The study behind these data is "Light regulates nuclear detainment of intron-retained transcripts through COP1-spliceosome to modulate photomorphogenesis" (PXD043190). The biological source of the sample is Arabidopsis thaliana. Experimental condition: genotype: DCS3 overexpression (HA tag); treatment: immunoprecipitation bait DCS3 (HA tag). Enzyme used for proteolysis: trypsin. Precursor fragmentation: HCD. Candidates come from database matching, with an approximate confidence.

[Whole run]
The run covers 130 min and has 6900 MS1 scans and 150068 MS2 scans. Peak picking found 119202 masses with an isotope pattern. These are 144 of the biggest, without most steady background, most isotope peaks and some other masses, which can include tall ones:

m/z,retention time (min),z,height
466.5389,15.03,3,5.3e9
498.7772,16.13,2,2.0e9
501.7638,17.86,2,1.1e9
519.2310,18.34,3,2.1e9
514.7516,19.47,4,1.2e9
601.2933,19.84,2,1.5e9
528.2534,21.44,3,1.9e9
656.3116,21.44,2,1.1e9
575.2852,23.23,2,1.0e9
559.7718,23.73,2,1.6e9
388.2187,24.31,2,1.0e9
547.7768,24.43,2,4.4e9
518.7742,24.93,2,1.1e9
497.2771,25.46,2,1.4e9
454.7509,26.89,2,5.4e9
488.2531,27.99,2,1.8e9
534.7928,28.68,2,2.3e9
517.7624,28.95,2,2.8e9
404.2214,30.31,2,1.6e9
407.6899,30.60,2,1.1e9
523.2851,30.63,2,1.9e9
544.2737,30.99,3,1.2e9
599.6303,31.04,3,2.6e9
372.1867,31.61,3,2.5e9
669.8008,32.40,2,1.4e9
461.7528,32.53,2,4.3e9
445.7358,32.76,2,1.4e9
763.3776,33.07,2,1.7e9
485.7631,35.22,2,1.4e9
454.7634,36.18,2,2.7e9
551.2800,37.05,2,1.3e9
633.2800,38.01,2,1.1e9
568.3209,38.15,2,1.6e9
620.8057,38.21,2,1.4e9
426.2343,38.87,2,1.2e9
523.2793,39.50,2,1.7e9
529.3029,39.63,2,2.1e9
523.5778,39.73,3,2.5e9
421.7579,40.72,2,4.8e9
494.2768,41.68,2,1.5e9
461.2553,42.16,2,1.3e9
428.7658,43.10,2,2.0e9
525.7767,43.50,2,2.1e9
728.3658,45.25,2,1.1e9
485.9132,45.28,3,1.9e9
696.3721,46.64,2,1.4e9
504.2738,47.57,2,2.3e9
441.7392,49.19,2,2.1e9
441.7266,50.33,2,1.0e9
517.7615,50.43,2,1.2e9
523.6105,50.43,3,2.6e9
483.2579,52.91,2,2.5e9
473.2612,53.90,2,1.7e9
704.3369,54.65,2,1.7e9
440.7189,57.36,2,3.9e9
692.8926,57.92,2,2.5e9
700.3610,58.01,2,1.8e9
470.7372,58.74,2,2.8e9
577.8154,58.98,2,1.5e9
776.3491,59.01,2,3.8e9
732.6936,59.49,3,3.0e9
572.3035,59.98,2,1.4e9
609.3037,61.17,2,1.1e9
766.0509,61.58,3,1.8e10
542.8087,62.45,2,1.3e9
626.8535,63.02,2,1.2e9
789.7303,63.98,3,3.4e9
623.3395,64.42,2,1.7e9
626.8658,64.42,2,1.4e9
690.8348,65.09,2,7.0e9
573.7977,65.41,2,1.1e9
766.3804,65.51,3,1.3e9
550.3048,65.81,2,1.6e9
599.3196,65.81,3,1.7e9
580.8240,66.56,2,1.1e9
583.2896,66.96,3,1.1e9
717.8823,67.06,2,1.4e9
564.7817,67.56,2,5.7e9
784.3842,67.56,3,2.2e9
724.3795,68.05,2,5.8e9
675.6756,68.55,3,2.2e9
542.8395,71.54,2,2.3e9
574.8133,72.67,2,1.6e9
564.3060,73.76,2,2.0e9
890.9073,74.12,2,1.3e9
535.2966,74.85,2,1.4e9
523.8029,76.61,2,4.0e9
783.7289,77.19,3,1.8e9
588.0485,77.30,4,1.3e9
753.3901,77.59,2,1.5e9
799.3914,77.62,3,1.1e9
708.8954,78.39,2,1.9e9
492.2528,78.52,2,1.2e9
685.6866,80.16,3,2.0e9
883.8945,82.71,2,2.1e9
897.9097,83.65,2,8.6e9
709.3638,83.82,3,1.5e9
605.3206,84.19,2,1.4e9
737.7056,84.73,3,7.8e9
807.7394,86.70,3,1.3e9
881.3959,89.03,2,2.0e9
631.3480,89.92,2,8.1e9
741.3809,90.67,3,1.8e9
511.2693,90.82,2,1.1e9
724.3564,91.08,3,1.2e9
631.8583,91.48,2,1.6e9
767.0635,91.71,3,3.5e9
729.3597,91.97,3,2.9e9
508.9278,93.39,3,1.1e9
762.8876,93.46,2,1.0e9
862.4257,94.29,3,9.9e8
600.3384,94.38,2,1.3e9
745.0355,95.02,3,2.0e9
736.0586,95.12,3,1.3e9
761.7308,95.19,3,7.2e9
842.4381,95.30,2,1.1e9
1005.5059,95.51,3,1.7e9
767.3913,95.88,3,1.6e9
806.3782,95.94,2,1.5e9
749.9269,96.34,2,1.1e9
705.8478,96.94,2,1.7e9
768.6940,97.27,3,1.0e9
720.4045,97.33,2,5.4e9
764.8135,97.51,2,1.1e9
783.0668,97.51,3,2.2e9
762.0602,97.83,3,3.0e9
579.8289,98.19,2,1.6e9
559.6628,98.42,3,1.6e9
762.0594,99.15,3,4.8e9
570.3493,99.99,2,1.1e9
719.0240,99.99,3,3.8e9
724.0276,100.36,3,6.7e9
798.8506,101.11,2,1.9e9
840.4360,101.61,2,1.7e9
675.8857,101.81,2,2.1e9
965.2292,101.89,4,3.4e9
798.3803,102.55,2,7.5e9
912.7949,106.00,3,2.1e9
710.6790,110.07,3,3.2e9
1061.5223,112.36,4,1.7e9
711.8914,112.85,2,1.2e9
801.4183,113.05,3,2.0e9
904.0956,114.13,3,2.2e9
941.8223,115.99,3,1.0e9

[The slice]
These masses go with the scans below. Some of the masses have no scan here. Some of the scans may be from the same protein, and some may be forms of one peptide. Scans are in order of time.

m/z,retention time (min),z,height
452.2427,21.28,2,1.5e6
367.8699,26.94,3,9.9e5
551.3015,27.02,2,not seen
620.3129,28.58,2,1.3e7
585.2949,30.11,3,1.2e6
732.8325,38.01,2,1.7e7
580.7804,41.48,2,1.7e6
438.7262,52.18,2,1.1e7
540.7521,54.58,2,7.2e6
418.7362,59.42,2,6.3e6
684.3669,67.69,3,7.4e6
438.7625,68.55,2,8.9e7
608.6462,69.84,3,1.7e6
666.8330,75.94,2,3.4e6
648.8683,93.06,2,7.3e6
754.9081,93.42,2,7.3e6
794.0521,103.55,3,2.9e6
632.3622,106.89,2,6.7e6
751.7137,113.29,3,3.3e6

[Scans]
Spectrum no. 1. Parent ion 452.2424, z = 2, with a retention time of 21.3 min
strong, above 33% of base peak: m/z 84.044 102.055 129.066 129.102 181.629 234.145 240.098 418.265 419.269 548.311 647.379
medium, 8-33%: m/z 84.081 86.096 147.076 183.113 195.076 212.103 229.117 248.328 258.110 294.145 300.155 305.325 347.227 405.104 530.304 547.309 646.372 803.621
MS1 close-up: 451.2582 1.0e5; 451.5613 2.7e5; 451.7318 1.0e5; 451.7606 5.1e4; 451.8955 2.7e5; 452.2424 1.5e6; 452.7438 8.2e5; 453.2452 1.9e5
Call: EQVEALSK, probability 99%
Protein: Citrate synthase 4, mitochondrial (CSY4, P20115)
Fragment ions: 234.145 -> y2, 347.227 -> y3, 418.265 -> y4, 547.309 -> y5, 646.372 -> y6, 258.110 -> b2, 129.102 -> y1-H2O, 240.098 -> b2-H2O, 102.055 -> a1, 300.155 -> int. VEA, 84.044 -> imm E-H2O, 84.081 -> imm K-NH3, 86.096 -> imm L/I

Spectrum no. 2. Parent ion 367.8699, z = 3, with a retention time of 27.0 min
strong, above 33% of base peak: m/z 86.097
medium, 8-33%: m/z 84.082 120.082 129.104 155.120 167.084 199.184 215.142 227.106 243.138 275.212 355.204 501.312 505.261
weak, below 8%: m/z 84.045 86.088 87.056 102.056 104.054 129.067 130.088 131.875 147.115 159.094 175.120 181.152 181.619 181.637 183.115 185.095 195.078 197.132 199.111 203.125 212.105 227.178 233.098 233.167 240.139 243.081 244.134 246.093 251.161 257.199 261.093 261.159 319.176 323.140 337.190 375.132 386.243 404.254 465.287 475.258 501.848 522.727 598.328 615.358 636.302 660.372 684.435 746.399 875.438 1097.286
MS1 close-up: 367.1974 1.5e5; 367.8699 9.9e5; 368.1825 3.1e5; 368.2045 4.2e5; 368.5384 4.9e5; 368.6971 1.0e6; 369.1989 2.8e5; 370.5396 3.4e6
Call: ILEMNPEKK, probability 99%
Protein: Fe-S cluster assembly factor HCF101, chloroplastic (HCF101, Q6STH5)
Fragment ions: 147.115 -> y1, 275.212 -> y2, 404.254 -> y3, 501.312 -> y4, 251.161 -> y4++, 615.358 -> y5, 746.399 -> y6, 875.438 -> y7, 227.178 -> b2, 129.104 -> y1-H2O, 130.088 -> y1-NH3, 257.199 -> y2-H2O, 386.243 -> y3-H2O, 598.328 -> y5-NH3, 199.184 -> a2, 199.111 -> int. PE-CO, 212.105 -> int. NP, 215.142 -> int. LE-CO, 227.106 -> int. PE, 233.098 -> int. EM-CO, 243.081 -> int. EM-H2O, 243.138 -> int. LE, 246.093 -> int. MN, 261.093 -> int. EM, 337.190 -> int. PEK-H2O, 355.204 -> int. PEK, 84.045 -> imm E-H2O, 84.082 -> imm K-NH3, 86.097 -> imm L/I, 87.056 -> imm N, 102.056 -> imm E, 104.054 -> imm M

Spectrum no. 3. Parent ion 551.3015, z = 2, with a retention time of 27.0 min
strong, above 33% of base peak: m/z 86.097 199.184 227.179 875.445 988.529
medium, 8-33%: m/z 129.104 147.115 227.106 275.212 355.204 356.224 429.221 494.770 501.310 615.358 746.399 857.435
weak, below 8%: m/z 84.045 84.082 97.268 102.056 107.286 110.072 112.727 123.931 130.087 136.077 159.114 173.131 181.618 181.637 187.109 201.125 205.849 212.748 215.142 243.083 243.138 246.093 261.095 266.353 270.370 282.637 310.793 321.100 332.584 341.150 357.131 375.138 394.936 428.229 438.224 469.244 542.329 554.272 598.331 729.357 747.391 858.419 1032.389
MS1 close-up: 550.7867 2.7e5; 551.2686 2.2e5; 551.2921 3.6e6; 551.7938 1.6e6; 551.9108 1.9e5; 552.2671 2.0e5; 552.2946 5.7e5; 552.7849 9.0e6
The same neutral mass as scan 2, in a different charge state and at about the same time. Recurring here: that scan's b2, y1, y2, y4, y5, y6 and y7.
Call: ILEMNPEKK, probability 99%
Protein: Fe-S cluster assembly factor HCF101, chloroplastic (HCF101, Q6STH5)
Fragment ions: 147.115 -> y1, 275.212 -> y2, 501.310 -> y4, 615.358 -> y5, 746.399 -> y6, 875.445 -> y7, 438.224 -> y7++, 988.529 -> y8, 494.770 -> y8++, 227.179 -> b2, 356.224 -> b3, 129.104 -> y1-H2O, 130.087 -> y1-NH3, 598.331 -> y5-NH3, 857.435 -> y7-H2O, 858.419 -> y7-NH3, 429.221 -> y7-H2O++, 199.184 -> a2, 215.142 -> int. LE-CO, 227.106 -> int. PE, 243.083 -> int. EM-H2O, 243.138 -> int. LE, 246.093 -> int. MN, 261.095 -> int. EM, 341.150 -> int. NPE, 355.204 -> int. PEK, 357.131 -> int. EMN-H2O, 375.138 -> int. EMN, 84.045 -> imm E-H2O, 84.082 -> imm K-NH3, 86.097 -> imm L/I, 102.056 -> imm E

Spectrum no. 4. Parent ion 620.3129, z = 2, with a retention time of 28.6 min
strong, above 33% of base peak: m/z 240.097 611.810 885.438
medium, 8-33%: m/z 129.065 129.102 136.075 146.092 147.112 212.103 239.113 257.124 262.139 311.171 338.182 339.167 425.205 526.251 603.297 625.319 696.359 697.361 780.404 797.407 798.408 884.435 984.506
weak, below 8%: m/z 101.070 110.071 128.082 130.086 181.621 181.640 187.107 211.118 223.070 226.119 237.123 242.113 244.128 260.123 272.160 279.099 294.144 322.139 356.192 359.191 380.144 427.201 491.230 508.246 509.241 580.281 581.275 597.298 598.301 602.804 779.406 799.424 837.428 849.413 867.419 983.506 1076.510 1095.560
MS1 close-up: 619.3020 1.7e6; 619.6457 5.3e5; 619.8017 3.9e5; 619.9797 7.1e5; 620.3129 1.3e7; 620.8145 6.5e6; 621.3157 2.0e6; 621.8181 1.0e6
Call: QQVSTAVTYDK, probability 99%
Protein: Fe-S cluster assembly factor HCF101, chloroplastic (HCF101, Q6STH5)
Fragment ions: 147.112 -> y1, 262.139 -> y2, 425.205 -> y3, 526.251 -> y4, 625.319 -> y5, 696.359 -> y6, 797.407 -> y7, 884.435 -> y8, 983.506 -> y9, 257.124 -> b2, 356.192 -> b3, 129.102 -> y1-H2O, 130.086 -> y1-NH3, 244.128 -> y2-H2O, 508.246 -> y4-H2O, 867.419 -> y8-NH3, 239.113 -> b2-H2O, 240.097 -> b2-NH3, 338.182 -> b3-H2O, 339.167 -> b3-NH3, 597.298 -> b6-H2O, 697.361 -> b7-NH3, 798.408 -> b8-NH3, 101.070 -> a1, 611.810 -> p-NH3++, 187.107 -> int. VS, 242.113 -> int. STA-H2O, 260.123 -> int. STA, 272.160 -> int. TAV, 279.099 -> int. YD, 359.191 -> int. VSTA, 380.144 -> int. TYD, 136.075 -> imm Y

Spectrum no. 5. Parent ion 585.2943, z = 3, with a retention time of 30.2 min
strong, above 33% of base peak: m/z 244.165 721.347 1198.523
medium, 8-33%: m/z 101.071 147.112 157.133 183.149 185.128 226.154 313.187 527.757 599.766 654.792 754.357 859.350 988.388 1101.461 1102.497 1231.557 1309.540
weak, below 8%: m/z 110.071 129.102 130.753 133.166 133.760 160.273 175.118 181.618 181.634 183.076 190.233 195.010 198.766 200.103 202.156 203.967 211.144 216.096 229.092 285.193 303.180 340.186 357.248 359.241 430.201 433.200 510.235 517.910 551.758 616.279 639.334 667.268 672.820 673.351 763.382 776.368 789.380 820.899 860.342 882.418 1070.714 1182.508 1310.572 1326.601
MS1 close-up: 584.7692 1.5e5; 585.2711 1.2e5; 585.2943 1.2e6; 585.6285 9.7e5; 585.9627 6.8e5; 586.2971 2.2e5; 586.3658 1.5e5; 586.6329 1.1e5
Call: LAQPLEGNEEGRTDPK, probability 99%
Protein: Ubiquitin-conjugating enzyme E2 variant 1B (UEV1B, Q9CAB6)
Fragment ions: 147.112 -> y1, 244.165 -> y2, 551.758 -> y10++, 1231.557 -> y11, 616.279 -> y11++, 672.820 -> y12++, 721.347 -> y13++, 820.899 -> y15++, 185.128 -> b2, 313.187 -> b3, 129.102 -> y1-H2O, 226.154 -> y2-H2O, 776.368 -> y14-H2O++, 157.133 -> a2, 285.193 -> a3, 340.186 -> int. PLE, 430.201 -> int. GRTD, 101.071 -> imm Q

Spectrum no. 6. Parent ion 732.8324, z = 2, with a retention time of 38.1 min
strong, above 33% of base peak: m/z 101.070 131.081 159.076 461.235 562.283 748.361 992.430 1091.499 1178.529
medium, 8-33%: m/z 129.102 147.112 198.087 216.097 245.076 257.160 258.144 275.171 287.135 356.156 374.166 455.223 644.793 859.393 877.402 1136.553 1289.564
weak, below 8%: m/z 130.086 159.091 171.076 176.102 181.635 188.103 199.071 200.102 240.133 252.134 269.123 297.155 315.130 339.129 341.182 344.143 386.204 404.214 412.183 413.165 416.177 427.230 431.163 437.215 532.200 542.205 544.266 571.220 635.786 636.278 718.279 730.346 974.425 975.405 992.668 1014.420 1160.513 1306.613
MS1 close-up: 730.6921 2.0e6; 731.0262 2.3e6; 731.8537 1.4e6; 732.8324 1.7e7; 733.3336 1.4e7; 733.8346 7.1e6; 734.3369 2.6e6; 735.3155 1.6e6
Call: SAQSVDEWTGEQK, probability 99%
Protein: Fe-S cluster assembly factor HCF101, chloroplastic (HCF101, Q6STH5)
Fragment ions: 147.112 -> y1, 275.171 -> y2, 404.214 -> y3, 461.235 -> y4, 562.283 -> y5, 748.361 -> y6, 877.402 -> y7, 992.430 -> y8, 1091.499 -> y9, 1178.529 -> y10, 159.076 -> b2, 287.135 -> b3, 374.166 -> b4, 129.102 -> y1-H2O, 130.086 -> y1-NH3, 257.160 -> y2-H2O, 258.144 -> y2-NH3, 386.204 -> y3-H2O, 544.266 -> y5-H2O, 730.346 -> y6-H2O, 859.393 -> y7-H2O, 974.425 -> y8-H2O, 975.405 -> y8-NH3, 1160.513 -> y10-H2O, 1289.564 -> y11-NH3, 644.793 -> y11-H2O++, 269.123 -> b3-H2O, 356.156 -> b4-H2O, 455.223 -> b5-H2O, 131.081 -> a2, 188.103 -> int. QS-CO, 198.087 -> int. QS-H2O, 200.102 -> int. AQ, 216.097 -> int. QS, 245.076 -> int. DE, 315.130 -> int. GEQ, 344.143 -> int. VDE, 416.177 -> int. TGEQ, 532.200 -> int. DEWT, 101.070 -> imm Q, 159.091 -> imm W

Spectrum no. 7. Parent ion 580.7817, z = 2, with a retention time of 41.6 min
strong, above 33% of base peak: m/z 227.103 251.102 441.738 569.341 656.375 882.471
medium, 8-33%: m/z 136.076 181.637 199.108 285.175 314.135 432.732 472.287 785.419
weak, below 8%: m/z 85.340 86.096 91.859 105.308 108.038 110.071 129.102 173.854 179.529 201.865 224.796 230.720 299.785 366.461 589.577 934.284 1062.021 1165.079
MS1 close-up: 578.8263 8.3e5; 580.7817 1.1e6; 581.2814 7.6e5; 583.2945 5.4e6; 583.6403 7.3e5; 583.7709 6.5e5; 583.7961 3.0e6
Call: DYPESPPTVR, probability 99%
Protein: Ubiquitin-conjugating enzyme E2 variant 1B (UEV1B, Q9CAB6)
Fragment ions: 472.287 -> y4, 569.341 -> y5, 285.175 -> y5++, 656.375 -> y6, 785.419 -> y7, 882.471 -> y8, 441.738 -> y8++, 432.732 -> y8-H2O++, 251.102 -> a2, 199.108 -> int. PT, 227.103 -> int. PE, 314.135 -> int. PES, 136.076 -> imm Y

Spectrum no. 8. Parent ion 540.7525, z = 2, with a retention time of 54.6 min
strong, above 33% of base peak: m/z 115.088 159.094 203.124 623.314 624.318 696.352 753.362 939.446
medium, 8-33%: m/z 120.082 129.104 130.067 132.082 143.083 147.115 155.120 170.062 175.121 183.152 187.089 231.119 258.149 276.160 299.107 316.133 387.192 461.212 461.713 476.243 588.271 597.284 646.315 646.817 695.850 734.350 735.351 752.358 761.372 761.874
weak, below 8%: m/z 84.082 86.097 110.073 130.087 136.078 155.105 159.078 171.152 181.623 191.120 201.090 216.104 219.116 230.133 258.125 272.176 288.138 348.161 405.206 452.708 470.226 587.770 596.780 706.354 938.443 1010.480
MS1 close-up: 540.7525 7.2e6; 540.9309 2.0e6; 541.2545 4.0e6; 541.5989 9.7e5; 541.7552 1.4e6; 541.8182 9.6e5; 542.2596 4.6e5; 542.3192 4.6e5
Call: AAWEFAEEK, probability 99%
Protein: NAD-dependent epimerase/dehydratase domain-containing protein (At5g58490, A0A178UP34)
Fragment ions: 147.115 -> y1, 276.160 -> y2, 405.206 -> y3, 476.243 -> y4, 623.314 -> y5, 752.358 -> y6, 938.443 -> y7, 143.083 -> b2, 129.104 -> y1-H2O, 130.087 -> y1-NH3, 258.149 -> y2-H2O, 387.192 -> y3-H2O, 734.350 -> y6-H2O, 461.212 -> y7-NH3++, 115.088 -> a2, 348.161 -> int. EFA, 84.082 -> imm K-NH3, 120.082 -> imm F, 159.094 -> imm W

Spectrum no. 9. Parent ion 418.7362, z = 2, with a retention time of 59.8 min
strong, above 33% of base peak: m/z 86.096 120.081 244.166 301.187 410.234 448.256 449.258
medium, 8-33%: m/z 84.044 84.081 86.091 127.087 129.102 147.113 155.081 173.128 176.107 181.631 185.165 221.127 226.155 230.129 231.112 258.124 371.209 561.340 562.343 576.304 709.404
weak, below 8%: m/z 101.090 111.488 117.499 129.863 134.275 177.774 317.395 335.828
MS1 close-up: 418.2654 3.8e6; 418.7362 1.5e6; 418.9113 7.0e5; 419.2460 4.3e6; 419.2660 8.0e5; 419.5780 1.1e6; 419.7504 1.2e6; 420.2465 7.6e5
Call: QFIFGPK, probability 98%
Protein: hypothetical protein (AT9943_LOCUS14459, A0A7G2ETU7)
Fragment ions: 147.113 -> y1, 244.166 -> y2, 301.187 -> y3, 448.256 -> y4, 561.340 -> y5, 129.102 -> y1-H2O, 226.155 -> y2-H2O, 258.124 -> b2-H2O, 371.209 -> b3-H2O, 127.087 -> int. GP-CO, 155.081 -> int. GP, 84.044 -> imm Q-NH3, 84.081 -> imm K-NH3, 86.096 -> imm L/I, 120.081 -> imm F

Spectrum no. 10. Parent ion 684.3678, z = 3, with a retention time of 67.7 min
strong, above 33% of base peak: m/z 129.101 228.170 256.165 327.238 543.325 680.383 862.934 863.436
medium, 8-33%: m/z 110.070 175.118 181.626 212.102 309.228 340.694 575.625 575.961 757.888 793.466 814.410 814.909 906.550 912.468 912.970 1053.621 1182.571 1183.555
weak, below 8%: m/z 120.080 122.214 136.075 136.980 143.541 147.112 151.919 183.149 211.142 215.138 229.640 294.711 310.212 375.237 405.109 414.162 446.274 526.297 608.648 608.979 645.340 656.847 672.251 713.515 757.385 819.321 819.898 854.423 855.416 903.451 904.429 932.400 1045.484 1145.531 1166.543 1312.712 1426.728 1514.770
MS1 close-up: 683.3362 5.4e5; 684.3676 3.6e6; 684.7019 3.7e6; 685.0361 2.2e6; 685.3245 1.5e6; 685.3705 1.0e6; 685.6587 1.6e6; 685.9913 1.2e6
Call: VKVPNSDEEFLLHPATVR, probability 99%
Protein: Fe-S cluster assembly factor HCF101, chloroplastic (HCF101, Q6STH5)
Fragment ions: 175.118 -> y1, 375.237 -> y3, 446.274 -> y4, 543.325 -> y5, 680.383 -> y6, 340.694 -> y6++, 793.466 -> y7, 906.550 -> y8, 1053.621 -> y9, 1426.728 -> y12, 757.385 -> y13++, 814.410 -> y14++, 862.934 -> y15++, 575.625 -> y15+++, 912.468 -> y16++, 608.648 -> y16+++, 228.170 -> b2, 327.238 -> b3, 526.297 -> y5-NH3, 854.423 -> y15-NH3++, 903.451 -> y16-H2O++, 211.142 -> b2-NH3, 309.228 -> b3-H2O, 310.212 -> b3-NH3, 212.102 -> int. PN, 414.162 -> int. PNSD, 110.070 -> imm H, 120.080 -> imm F, 575.961 -> y15+++ 13C, 608.979 -> y16+++ 13C, 757.888 -> y13++ 13C, 814.909 -> y14++ 13C, 863.436 -> y15++ 13C, 912.970 -> y16++ 13C

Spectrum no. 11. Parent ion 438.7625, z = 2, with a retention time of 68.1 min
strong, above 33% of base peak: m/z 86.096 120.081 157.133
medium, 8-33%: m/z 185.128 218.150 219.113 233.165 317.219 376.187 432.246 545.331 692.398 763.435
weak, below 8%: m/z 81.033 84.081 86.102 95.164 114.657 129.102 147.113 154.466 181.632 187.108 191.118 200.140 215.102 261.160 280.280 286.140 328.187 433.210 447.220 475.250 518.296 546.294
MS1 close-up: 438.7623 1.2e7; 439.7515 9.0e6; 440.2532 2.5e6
Call: LAFIDVAK, probability 99%
Protein: Fe-S cluster assembly factor HCF101, chloroplastic (HCF101, Q6STH5)
Fragment ions: 147.113 -> y1, 218.150 -> y2, 317.219 -> y3, 432.246 -> y4, 545.331 -> y5, 692.398 -> y6, 763.435 -> y7, 185.128 -> b2, 129.102 -> y1-H2O, 200.140 -> y2-H2O, 157.133 -> a2, 187.108 -> int. DV-CO, 191.118 -> int. AF-CO, 215.102 -> int. DV, 219.113 -> int. AF, 233.165 -> int. FI-CO, 261.160 -> int. FI, 286.140 -> int. DVA, 328.187 -> int. IDV, 376.187 -> int. FID, 84.081 -> imm K-NH3, 86.096 -> imm L/I, 120.081 -> imm F

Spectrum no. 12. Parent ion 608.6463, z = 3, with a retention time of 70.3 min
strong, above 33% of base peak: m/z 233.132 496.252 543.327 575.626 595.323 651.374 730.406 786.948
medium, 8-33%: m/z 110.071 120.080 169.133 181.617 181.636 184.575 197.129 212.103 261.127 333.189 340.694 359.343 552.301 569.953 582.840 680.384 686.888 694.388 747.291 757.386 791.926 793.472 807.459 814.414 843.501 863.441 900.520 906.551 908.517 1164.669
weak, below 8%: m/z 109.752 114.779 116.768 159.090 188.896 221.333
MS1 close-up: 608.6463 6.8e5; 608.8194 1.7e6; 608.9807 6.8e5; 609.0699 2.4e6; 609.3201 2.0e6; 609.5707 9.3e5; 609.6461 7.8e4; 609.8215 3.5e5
Against scan 10, this peptide measures about 227.16 Da lighter. The peaks in common include scan 10's y5, y6, y6++, y7, y8, y13++, y14++ and y15+++.
Call: VPNSDEEFLLHPATVR, probability 90%
Protein: Fe-S cluster assembly factor HCF101, chloroplastic (HCF101, Q6STH5)
Fragment ions: 543.327 -> y5, 680.384 -> y6, 340.694 -> y6++, 793.472 -> y7, 906.551 -> y8, 757.386 -> y13++, 814.414 -> y14++, 575.626 -> y15+++, 197.129 -> b2, 1164.669 -> y10-H2O, 169.133 -> a2, 110.071 -> imm H, 120.080 -> imm F

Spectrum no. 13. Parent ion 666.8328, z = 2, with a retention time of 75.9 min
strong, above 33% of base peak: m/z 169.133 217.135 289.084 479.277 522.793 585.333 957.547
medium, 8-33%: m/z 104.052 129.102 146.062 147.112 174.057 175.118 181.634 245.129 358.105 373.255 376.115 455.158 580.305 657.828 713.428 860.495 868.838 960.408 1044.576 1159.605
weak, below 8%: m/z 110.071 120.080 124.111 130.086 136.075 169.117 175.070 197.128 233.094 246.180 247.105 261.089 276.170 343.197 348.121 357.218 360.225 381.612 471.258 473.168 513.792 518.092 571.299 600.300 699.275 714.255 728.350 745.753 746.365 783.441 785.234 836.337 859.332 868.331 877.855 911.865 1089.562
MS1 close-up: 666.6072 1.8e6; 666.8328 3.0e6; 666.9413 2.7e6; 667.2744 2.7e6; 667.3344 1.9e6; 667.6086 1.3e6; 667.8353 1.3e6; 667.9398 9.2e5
Call: [+42.0106]-MDSPFKPDVVR, probability 99%
Protein: Peroxisomal 2,4-dienoyl-CoA reductase [(3E)-enoyl-CoA-producing] (At3g12800, Q9LTV6)
Fragment ions: 175.118 -> y1, 373.255 -> y3, 585.333 -> y5, 713.428 -> y6, 357.218 -> y6++, 860.495 -> y7, 957.547 -> y8, 479.277 -> y8++, 1044.576 -> y9, 522.793 -> y9++, 1159.605 -> y10, 580.305 -> y10++, 174.057 -> b1, 289.084 -> b2, 376.115 -> b3, 473.168 -> b4, 960.408 -> b8, 471.258 -> y4-NH3, 513.792 -> y9-H2O++, 571.299 -> y10-H2O++, 358.105 -> b3-H2O, 455.158 -> b4-H2O, 146.062 -> a1, 261.089 -> a2, 348.121 -> a3, 657.828 -> p-H2O++, 245.129 -> int. PF, 276.170 -> int. FK, 104.052 -> imm M, 120.080 -> imm F

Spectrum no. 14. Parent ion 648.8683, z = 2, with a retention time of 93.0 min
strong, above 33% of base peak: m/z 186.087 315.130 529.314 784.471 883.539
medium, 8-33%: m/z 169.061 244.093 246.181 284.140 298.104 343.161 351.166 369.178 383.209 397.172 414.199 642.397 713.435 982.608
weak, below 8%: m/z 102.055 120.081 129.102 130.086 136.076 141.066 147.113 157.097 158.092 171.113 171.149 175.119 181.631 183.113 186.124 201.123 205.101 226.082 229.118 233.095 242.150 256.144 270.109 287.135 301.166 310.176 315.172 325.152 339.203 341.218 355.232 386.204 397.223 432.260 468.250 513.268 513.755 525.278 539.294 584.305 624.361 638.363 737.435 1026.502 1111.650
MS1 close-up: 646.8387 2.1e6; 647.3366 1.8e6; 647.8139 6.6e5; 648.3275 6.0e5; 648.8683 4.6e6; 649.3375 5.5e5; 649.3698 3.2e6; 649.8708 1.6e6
Call: ANEVVAALPWVK, probability 99%
Protein: Fe-S cluster assembly factor HCF101, chloroplastic (HCF101, Q6STH5)
Fragment ions: 147.113 -> y1, 246.181 -> y2, 432.260 -> y3, 529.314 -> y4, 642.397 -> y5, 713.435 -> y6, 784.471 -> y7, 883.539 -> y8, 982.608 -> y9, 1111.650 -> y10, 186.087 -> b2, 315.130 -> b3, 414.199 -> b4, 513.268 -> b5, 584.305 -> b6, 129.102 -> y1-H2O, 130.086 -> y1-NH3, 169.061 -> b2-NH3, 298.104 -> b3-NH3, 397.172 -> b4-NH3, 158.092 -> a2, 287.135 -> a3, 386.204 -> a4, 171.113 -> int. VA, 201.123 -> int. EV-CO, 226.082 -> int. NE-H2O, 229.118 -> int. EV, 242.150 -> int. VAA, 244.093 -> int. NE, 256.144 -> int. PW-CO, 284.140 -> int. PW, 325.152 -> int. NEV-H2O, 341.218 -> int. VVAA, 343.161 -> int. NEV, 355.232 -> int. VAAL, 383.209 -> int. PWV, 397.223 -> int. LPW, 102.055 -> imm E

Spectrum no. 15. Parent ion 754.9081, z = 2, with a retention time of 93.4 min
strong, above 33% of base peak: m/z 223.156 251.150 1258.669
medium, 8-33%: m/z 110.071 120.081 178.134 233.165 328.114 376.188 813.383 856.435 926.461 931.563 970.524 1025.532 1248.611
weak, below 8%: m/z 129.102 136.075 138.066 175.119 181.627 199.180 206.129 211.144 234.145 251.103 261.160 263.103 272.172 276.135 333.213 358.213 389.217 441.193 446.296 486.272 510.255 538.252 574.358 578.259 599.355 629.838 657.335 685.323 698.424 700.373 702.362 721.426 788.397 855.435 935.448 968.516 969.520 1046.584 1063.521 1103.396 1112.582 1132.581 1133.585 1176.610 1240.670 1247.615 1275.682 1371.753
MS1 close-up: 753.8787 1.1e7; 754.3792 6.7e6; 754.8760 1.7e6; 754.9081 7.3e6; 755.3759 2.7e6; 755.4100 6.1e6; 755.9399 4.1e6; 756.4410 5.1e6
Call: HLPDDPLFQLVSK, probability 99%
Protein: Citrate synthase 4, mitochondrial (CSY4, P20115) (or a close relative)
Fragment ions: 234.145 -> y2, 333.213 -> y3, 446.296 -> y4, 574.358 -> y5, 721.426 -> y6, 931.563 -> y8, 1046.584 -> y9, 1258.669 -> y11, 629.838 -> y11++, 1371.753 -> y12, 251.150 -> b2, 578.259 -> b5, 788.397 -> b7, 1063.521 -> b9, 1176.610 -> b10, 1275.682 -> b11, 129.102 -> y1-H2O, 1240.670 -> y11-H2O, 223.156 -> a2, 211.144 -> int. LP, 233.165 -> int. LF-CO, 261.160 -> int. LF, 276.135 -> int. FQ, 328.114 -> int. PDD, 358.213 -> int. PLF, 389.217 -> int. LFQ, 486.272 -> int. PLFQ, 538.252 -> int. PDDPL, 599.355 -> int. PLFQL, 685.323 -> int. PDDPLF, 698.424 -> int. PLFQLV, 110.071 -> imm H, 120.081 -> imm F

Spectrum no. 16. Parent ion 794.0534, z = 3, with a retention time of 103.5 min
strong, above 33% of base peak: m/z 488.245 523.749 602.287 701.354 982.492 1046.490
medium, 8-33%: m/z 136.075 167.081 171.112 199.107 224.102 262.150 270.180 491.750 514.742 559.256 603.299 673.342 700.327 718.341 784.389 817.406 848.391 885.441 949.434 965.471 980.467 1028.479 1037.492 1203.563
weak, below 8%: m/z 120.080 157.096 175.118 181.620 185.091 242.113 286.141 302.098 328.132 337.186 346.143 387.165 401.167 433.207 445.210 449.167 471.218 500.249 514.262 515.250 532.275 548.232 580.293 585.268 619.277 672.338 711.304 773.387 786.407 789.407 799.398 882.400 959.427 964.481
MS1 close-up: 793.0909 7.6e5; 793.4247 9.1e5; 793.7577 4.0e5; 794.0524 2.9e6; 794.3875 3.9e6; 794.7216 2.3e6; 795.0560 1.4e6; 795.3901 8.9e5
Call: VGIFDADVYGPSLPTM[+15.9949]VNPESR, probability 99%
Protein: Fe-S cluster assembly factor HCF101, chloroplastic (HCF101, Q6STH5)
Fragment ions: 175.118 -> y1, 262.150 -> y2, 488.245 -> y4, 602.287 -> y5, 701.354 -> y6, 848.391 -> y7, 949.434 -> y8, 1046.490 -> y9, 523.749 -> y9++, 580.293 -> y10++, 672.338 -> y12++, 157.096 -> b2, 270.180 -> b3, 532.275 -> b5, 718.341 -> b7, 817.406 -> b8, 980.467 -> b9, 1037.492 -> b10, 471.218 -> y4-NH3, 784.389 -> y7-CH4SO, 885.441 -> y8-CH4SO, 982.492 -> y9-CH4SO, 1028.479 -> y9-H2O, 491.750 -> y9-CH4SO++, 514.742 -> y9-H2O++, 514.262 -> b5-H2O, 700.327 -> b7-H2O, 799.398 -> b8-H2O, 1203.563 -> b12-H2O, 789.407 -> a8, 167.081 -> int. PS-H2O, 171.112 -> int. GI, 185.091 -> int. PS, 199.107 -> int. PT, 224.102 -> int. GPS-H2O, 242.113 -> int. GPS, 286.141 -> int. ADV, 302.098 -> int. DAD, 328.132 -> int. PTM[+15.9949]-H2O, 346.143 -> int. PTM[+15.9949], 401.167 -> int. DADV, 433.207 -> int. GIFD, 445.210 -> int. PTM[+15.9949]V, 449.167 -> int. FDAD, 559.256 -> int. PTM[+15.9949]VN, 120.080 -> imm F, 136.075 -> imm Y

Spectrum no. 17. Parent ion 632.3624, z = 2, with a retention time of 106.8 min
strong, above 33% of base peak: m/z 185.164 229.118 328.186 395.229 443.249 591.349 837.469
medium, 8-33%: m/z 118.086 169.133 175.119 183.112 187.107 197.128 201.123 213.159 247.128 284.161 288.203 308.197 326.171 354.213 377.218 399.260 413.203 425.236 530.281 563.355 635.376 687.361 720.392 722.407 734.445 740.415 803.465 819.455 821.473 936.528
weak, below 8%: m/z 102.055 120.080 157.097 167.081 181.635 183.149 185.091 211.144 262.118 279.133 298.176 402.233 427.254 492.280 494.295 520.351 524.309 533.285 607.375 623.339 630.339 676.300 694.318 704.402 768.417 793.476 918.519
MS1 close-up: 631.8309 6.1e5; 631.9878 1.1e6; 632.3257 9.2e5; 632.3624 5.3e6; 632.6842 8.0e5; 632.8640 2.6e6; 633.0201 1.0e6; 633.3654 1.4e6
Call: LVDVPPLSPVEV, probability 99%
Protein: Fe-S cluster assembly factor HCF101, chloroplastic (HCF101, Q6STH5)
Fragment ions: 118.086 -> y1, 247.128 -> y2, 443.249 -> y4, 530.281 -> y5, 740.415 -> y7, 837.469 -> y8, 936.528 -> y9, 213.159 -> b2, 328.186 -> b3, 427.254 -> b4, 524.309 -> b5, 734.445 -> b7, 821.473 -> b8, 918.519 -> b9, 229.118 -> y2-H2O, 425.236 -> y4-H2O, 722.407 -> y7-H2O, 819.455 -> y8-H2O, 803.465 -> b8-H2O, 185.164 -> a2, 399.260 -> a4, 793.476 -> a8, 157.097 -> int. SP-CO, 167.081 -> int. SP-H2O, 169.133 -> int. VP-CO, 183.112 -> int. LS-H2O, 183.149 -> int. PL-CO, 185.091 -> int. SP, 197.128 -> int. VP, 201.123 -> int. LS, 211.144 -> int. PL, 284.161 -> int. SPV, 298.176 -> int. PLS, 308.197 -> int. PPL, 326.171 -> int. PVE, 395.229 -> int. PPLS, 413.203 -> int. SPVE, 492.280 -> int. PPLSP, 494.295 -> int. PLSPV, 591.349 -> int. PPLSPV, 623.339 -> int. PLSPVE, 102.055 -> imm E

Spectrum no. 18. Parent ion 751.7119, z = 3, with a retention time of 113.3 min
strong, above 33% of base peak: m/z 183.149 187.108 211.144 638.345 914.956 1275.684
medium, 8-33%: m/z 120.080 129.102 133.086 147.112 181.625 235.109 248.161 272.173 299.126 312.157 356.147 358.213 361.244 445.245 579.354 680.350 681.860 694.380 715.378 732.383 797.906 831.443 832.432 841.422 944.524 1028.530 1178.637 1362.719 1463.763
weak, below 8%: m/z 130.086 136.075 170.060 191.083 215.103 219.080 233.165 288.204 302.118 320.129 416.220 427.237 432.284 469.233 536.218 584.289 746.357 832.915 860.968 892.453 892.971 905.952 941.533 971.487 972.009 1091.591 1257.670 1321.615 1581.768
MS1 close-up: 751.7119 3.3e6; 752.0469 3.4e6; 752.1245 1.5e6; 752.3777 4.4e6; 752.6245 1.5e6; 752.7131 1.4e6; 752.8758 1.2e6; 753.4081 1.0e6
Call: DVPIFSMTSPSFLHDFAITK, probability 99%
Protein: Probable carotenoid cleavage dioxygenase 4, chloroplastic (CCD4, O49675)
Fragment ions: 147.112 -> y1, 248.161 -> y2, 361.244 -> y3, 432.284 -> y4, 579.354 -> y5, 694.380 -> y6, 831.443 -> y7, 416.220 -> y7++, 944.524 -> y8, 1091.591 -> y9, 1178.637 -> y10, 1275.684 -> y11, 638.345 -> y11++, 1362.719 -> y12, 681.860 -> y12++, 1463.763 -> y13, 732.383 -> y13++, 797.906 -> y14++, 841.422 -> y15++, 914.956 -> y16++, 971.487 -> y17++, 680.350 -> y18+++, 215.103 -> b2, 312.157 -> b3, 129.102 -> y1-H2O, 130.086 -> y1-NH3, 1257.670 -> y11-H2O, 832.915 -> y15-NH3++, 905.952 -> y16-H2O++, 187.108 -> a2, 183.149 -> int. PI-CO, 211.144 -> int. PI, 219.080 -> int. SM, 235.109 -> int. FS, 302.118 -> int. SMT-H2O, 320.129 -> int. SMT, 358.213 -> int. PIF, 445.245 -> int. PIFS, 120.080 -> imm F

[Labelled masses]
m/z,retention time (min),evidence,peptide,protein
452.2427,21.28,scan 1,EQVEALSK,CSY4
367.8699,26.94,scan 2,ILEMNPEKK,HCF101
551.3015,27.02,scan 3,ILEMNPEKK,HCF101
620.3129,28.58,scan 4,QQVSTAVTYDK,HCF101
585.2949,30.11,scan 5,LAQPLEGNEEGRTDPK,UEV1B
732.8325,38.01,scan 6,SAQSVDEWTGEQK,HCF101
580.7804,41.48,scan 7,DYPESPPTVR,UEV1B
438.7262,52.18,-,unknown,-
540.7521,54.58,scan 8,AAWEFAEEK,NAD-dependent epimerase/dehydratase domain-containing protein (A0A178UP34)
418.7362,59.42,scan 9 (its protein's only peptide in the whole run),QFIFGPK,hypothetical protein (A0A7G2ETU7) (rests on one peptide)
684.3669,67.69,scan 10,VKVPNSDEEFLLHPATVR,HCF101
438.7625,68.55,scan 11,LAFIDVAK,HCF101
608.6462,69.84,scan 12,VPNSDEEFLLHPATVR,HCF101
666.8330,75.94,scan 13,[+42.0106]-MDSPFKPDVVR,At3g12800
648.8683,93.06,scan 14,ANEVVAALPWVK,HCF101
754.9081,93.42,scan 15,HLPDDPLFQLVSK,CSY4 (or a close relative)
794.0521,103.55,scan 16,VGIFDADVYGPSLPTM[+15.9949]VNPESR,HCF101
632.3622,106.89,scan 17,LVDVPPLSPVEV,HCF101
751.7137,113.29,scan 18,DVPIFSMTSPSFLHDFAITK,CCD4

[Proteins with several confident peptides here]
- Scans 1 and 15: 2 peptides of Citrate synthase 4, mitochondrial (CSY4, P20115). These scans cover residues 140-147 and 374-386 of its 474 residues. 1 of the peptides could also come from a close relative.
- Scans 2, 3, 4, 6, 10, 11, 12, 14, 16 and 17: 9 peptides of Fe-S cluster assembly factor HCF101, chloroplastic (HCF101, Q6STH5). These scans cover residues 138-149, 208-238, 320-327, 424-434, 441-458, 463-475 and 521-532 of its 532 residues.
- Scans 5 and 7: 2 peptides of Ubiquitin-conjugating enzyme E2 variant 1B (UEV1B, Q9CAB6). These scans cover residues 73-82 and 135-150 of its 159 residues.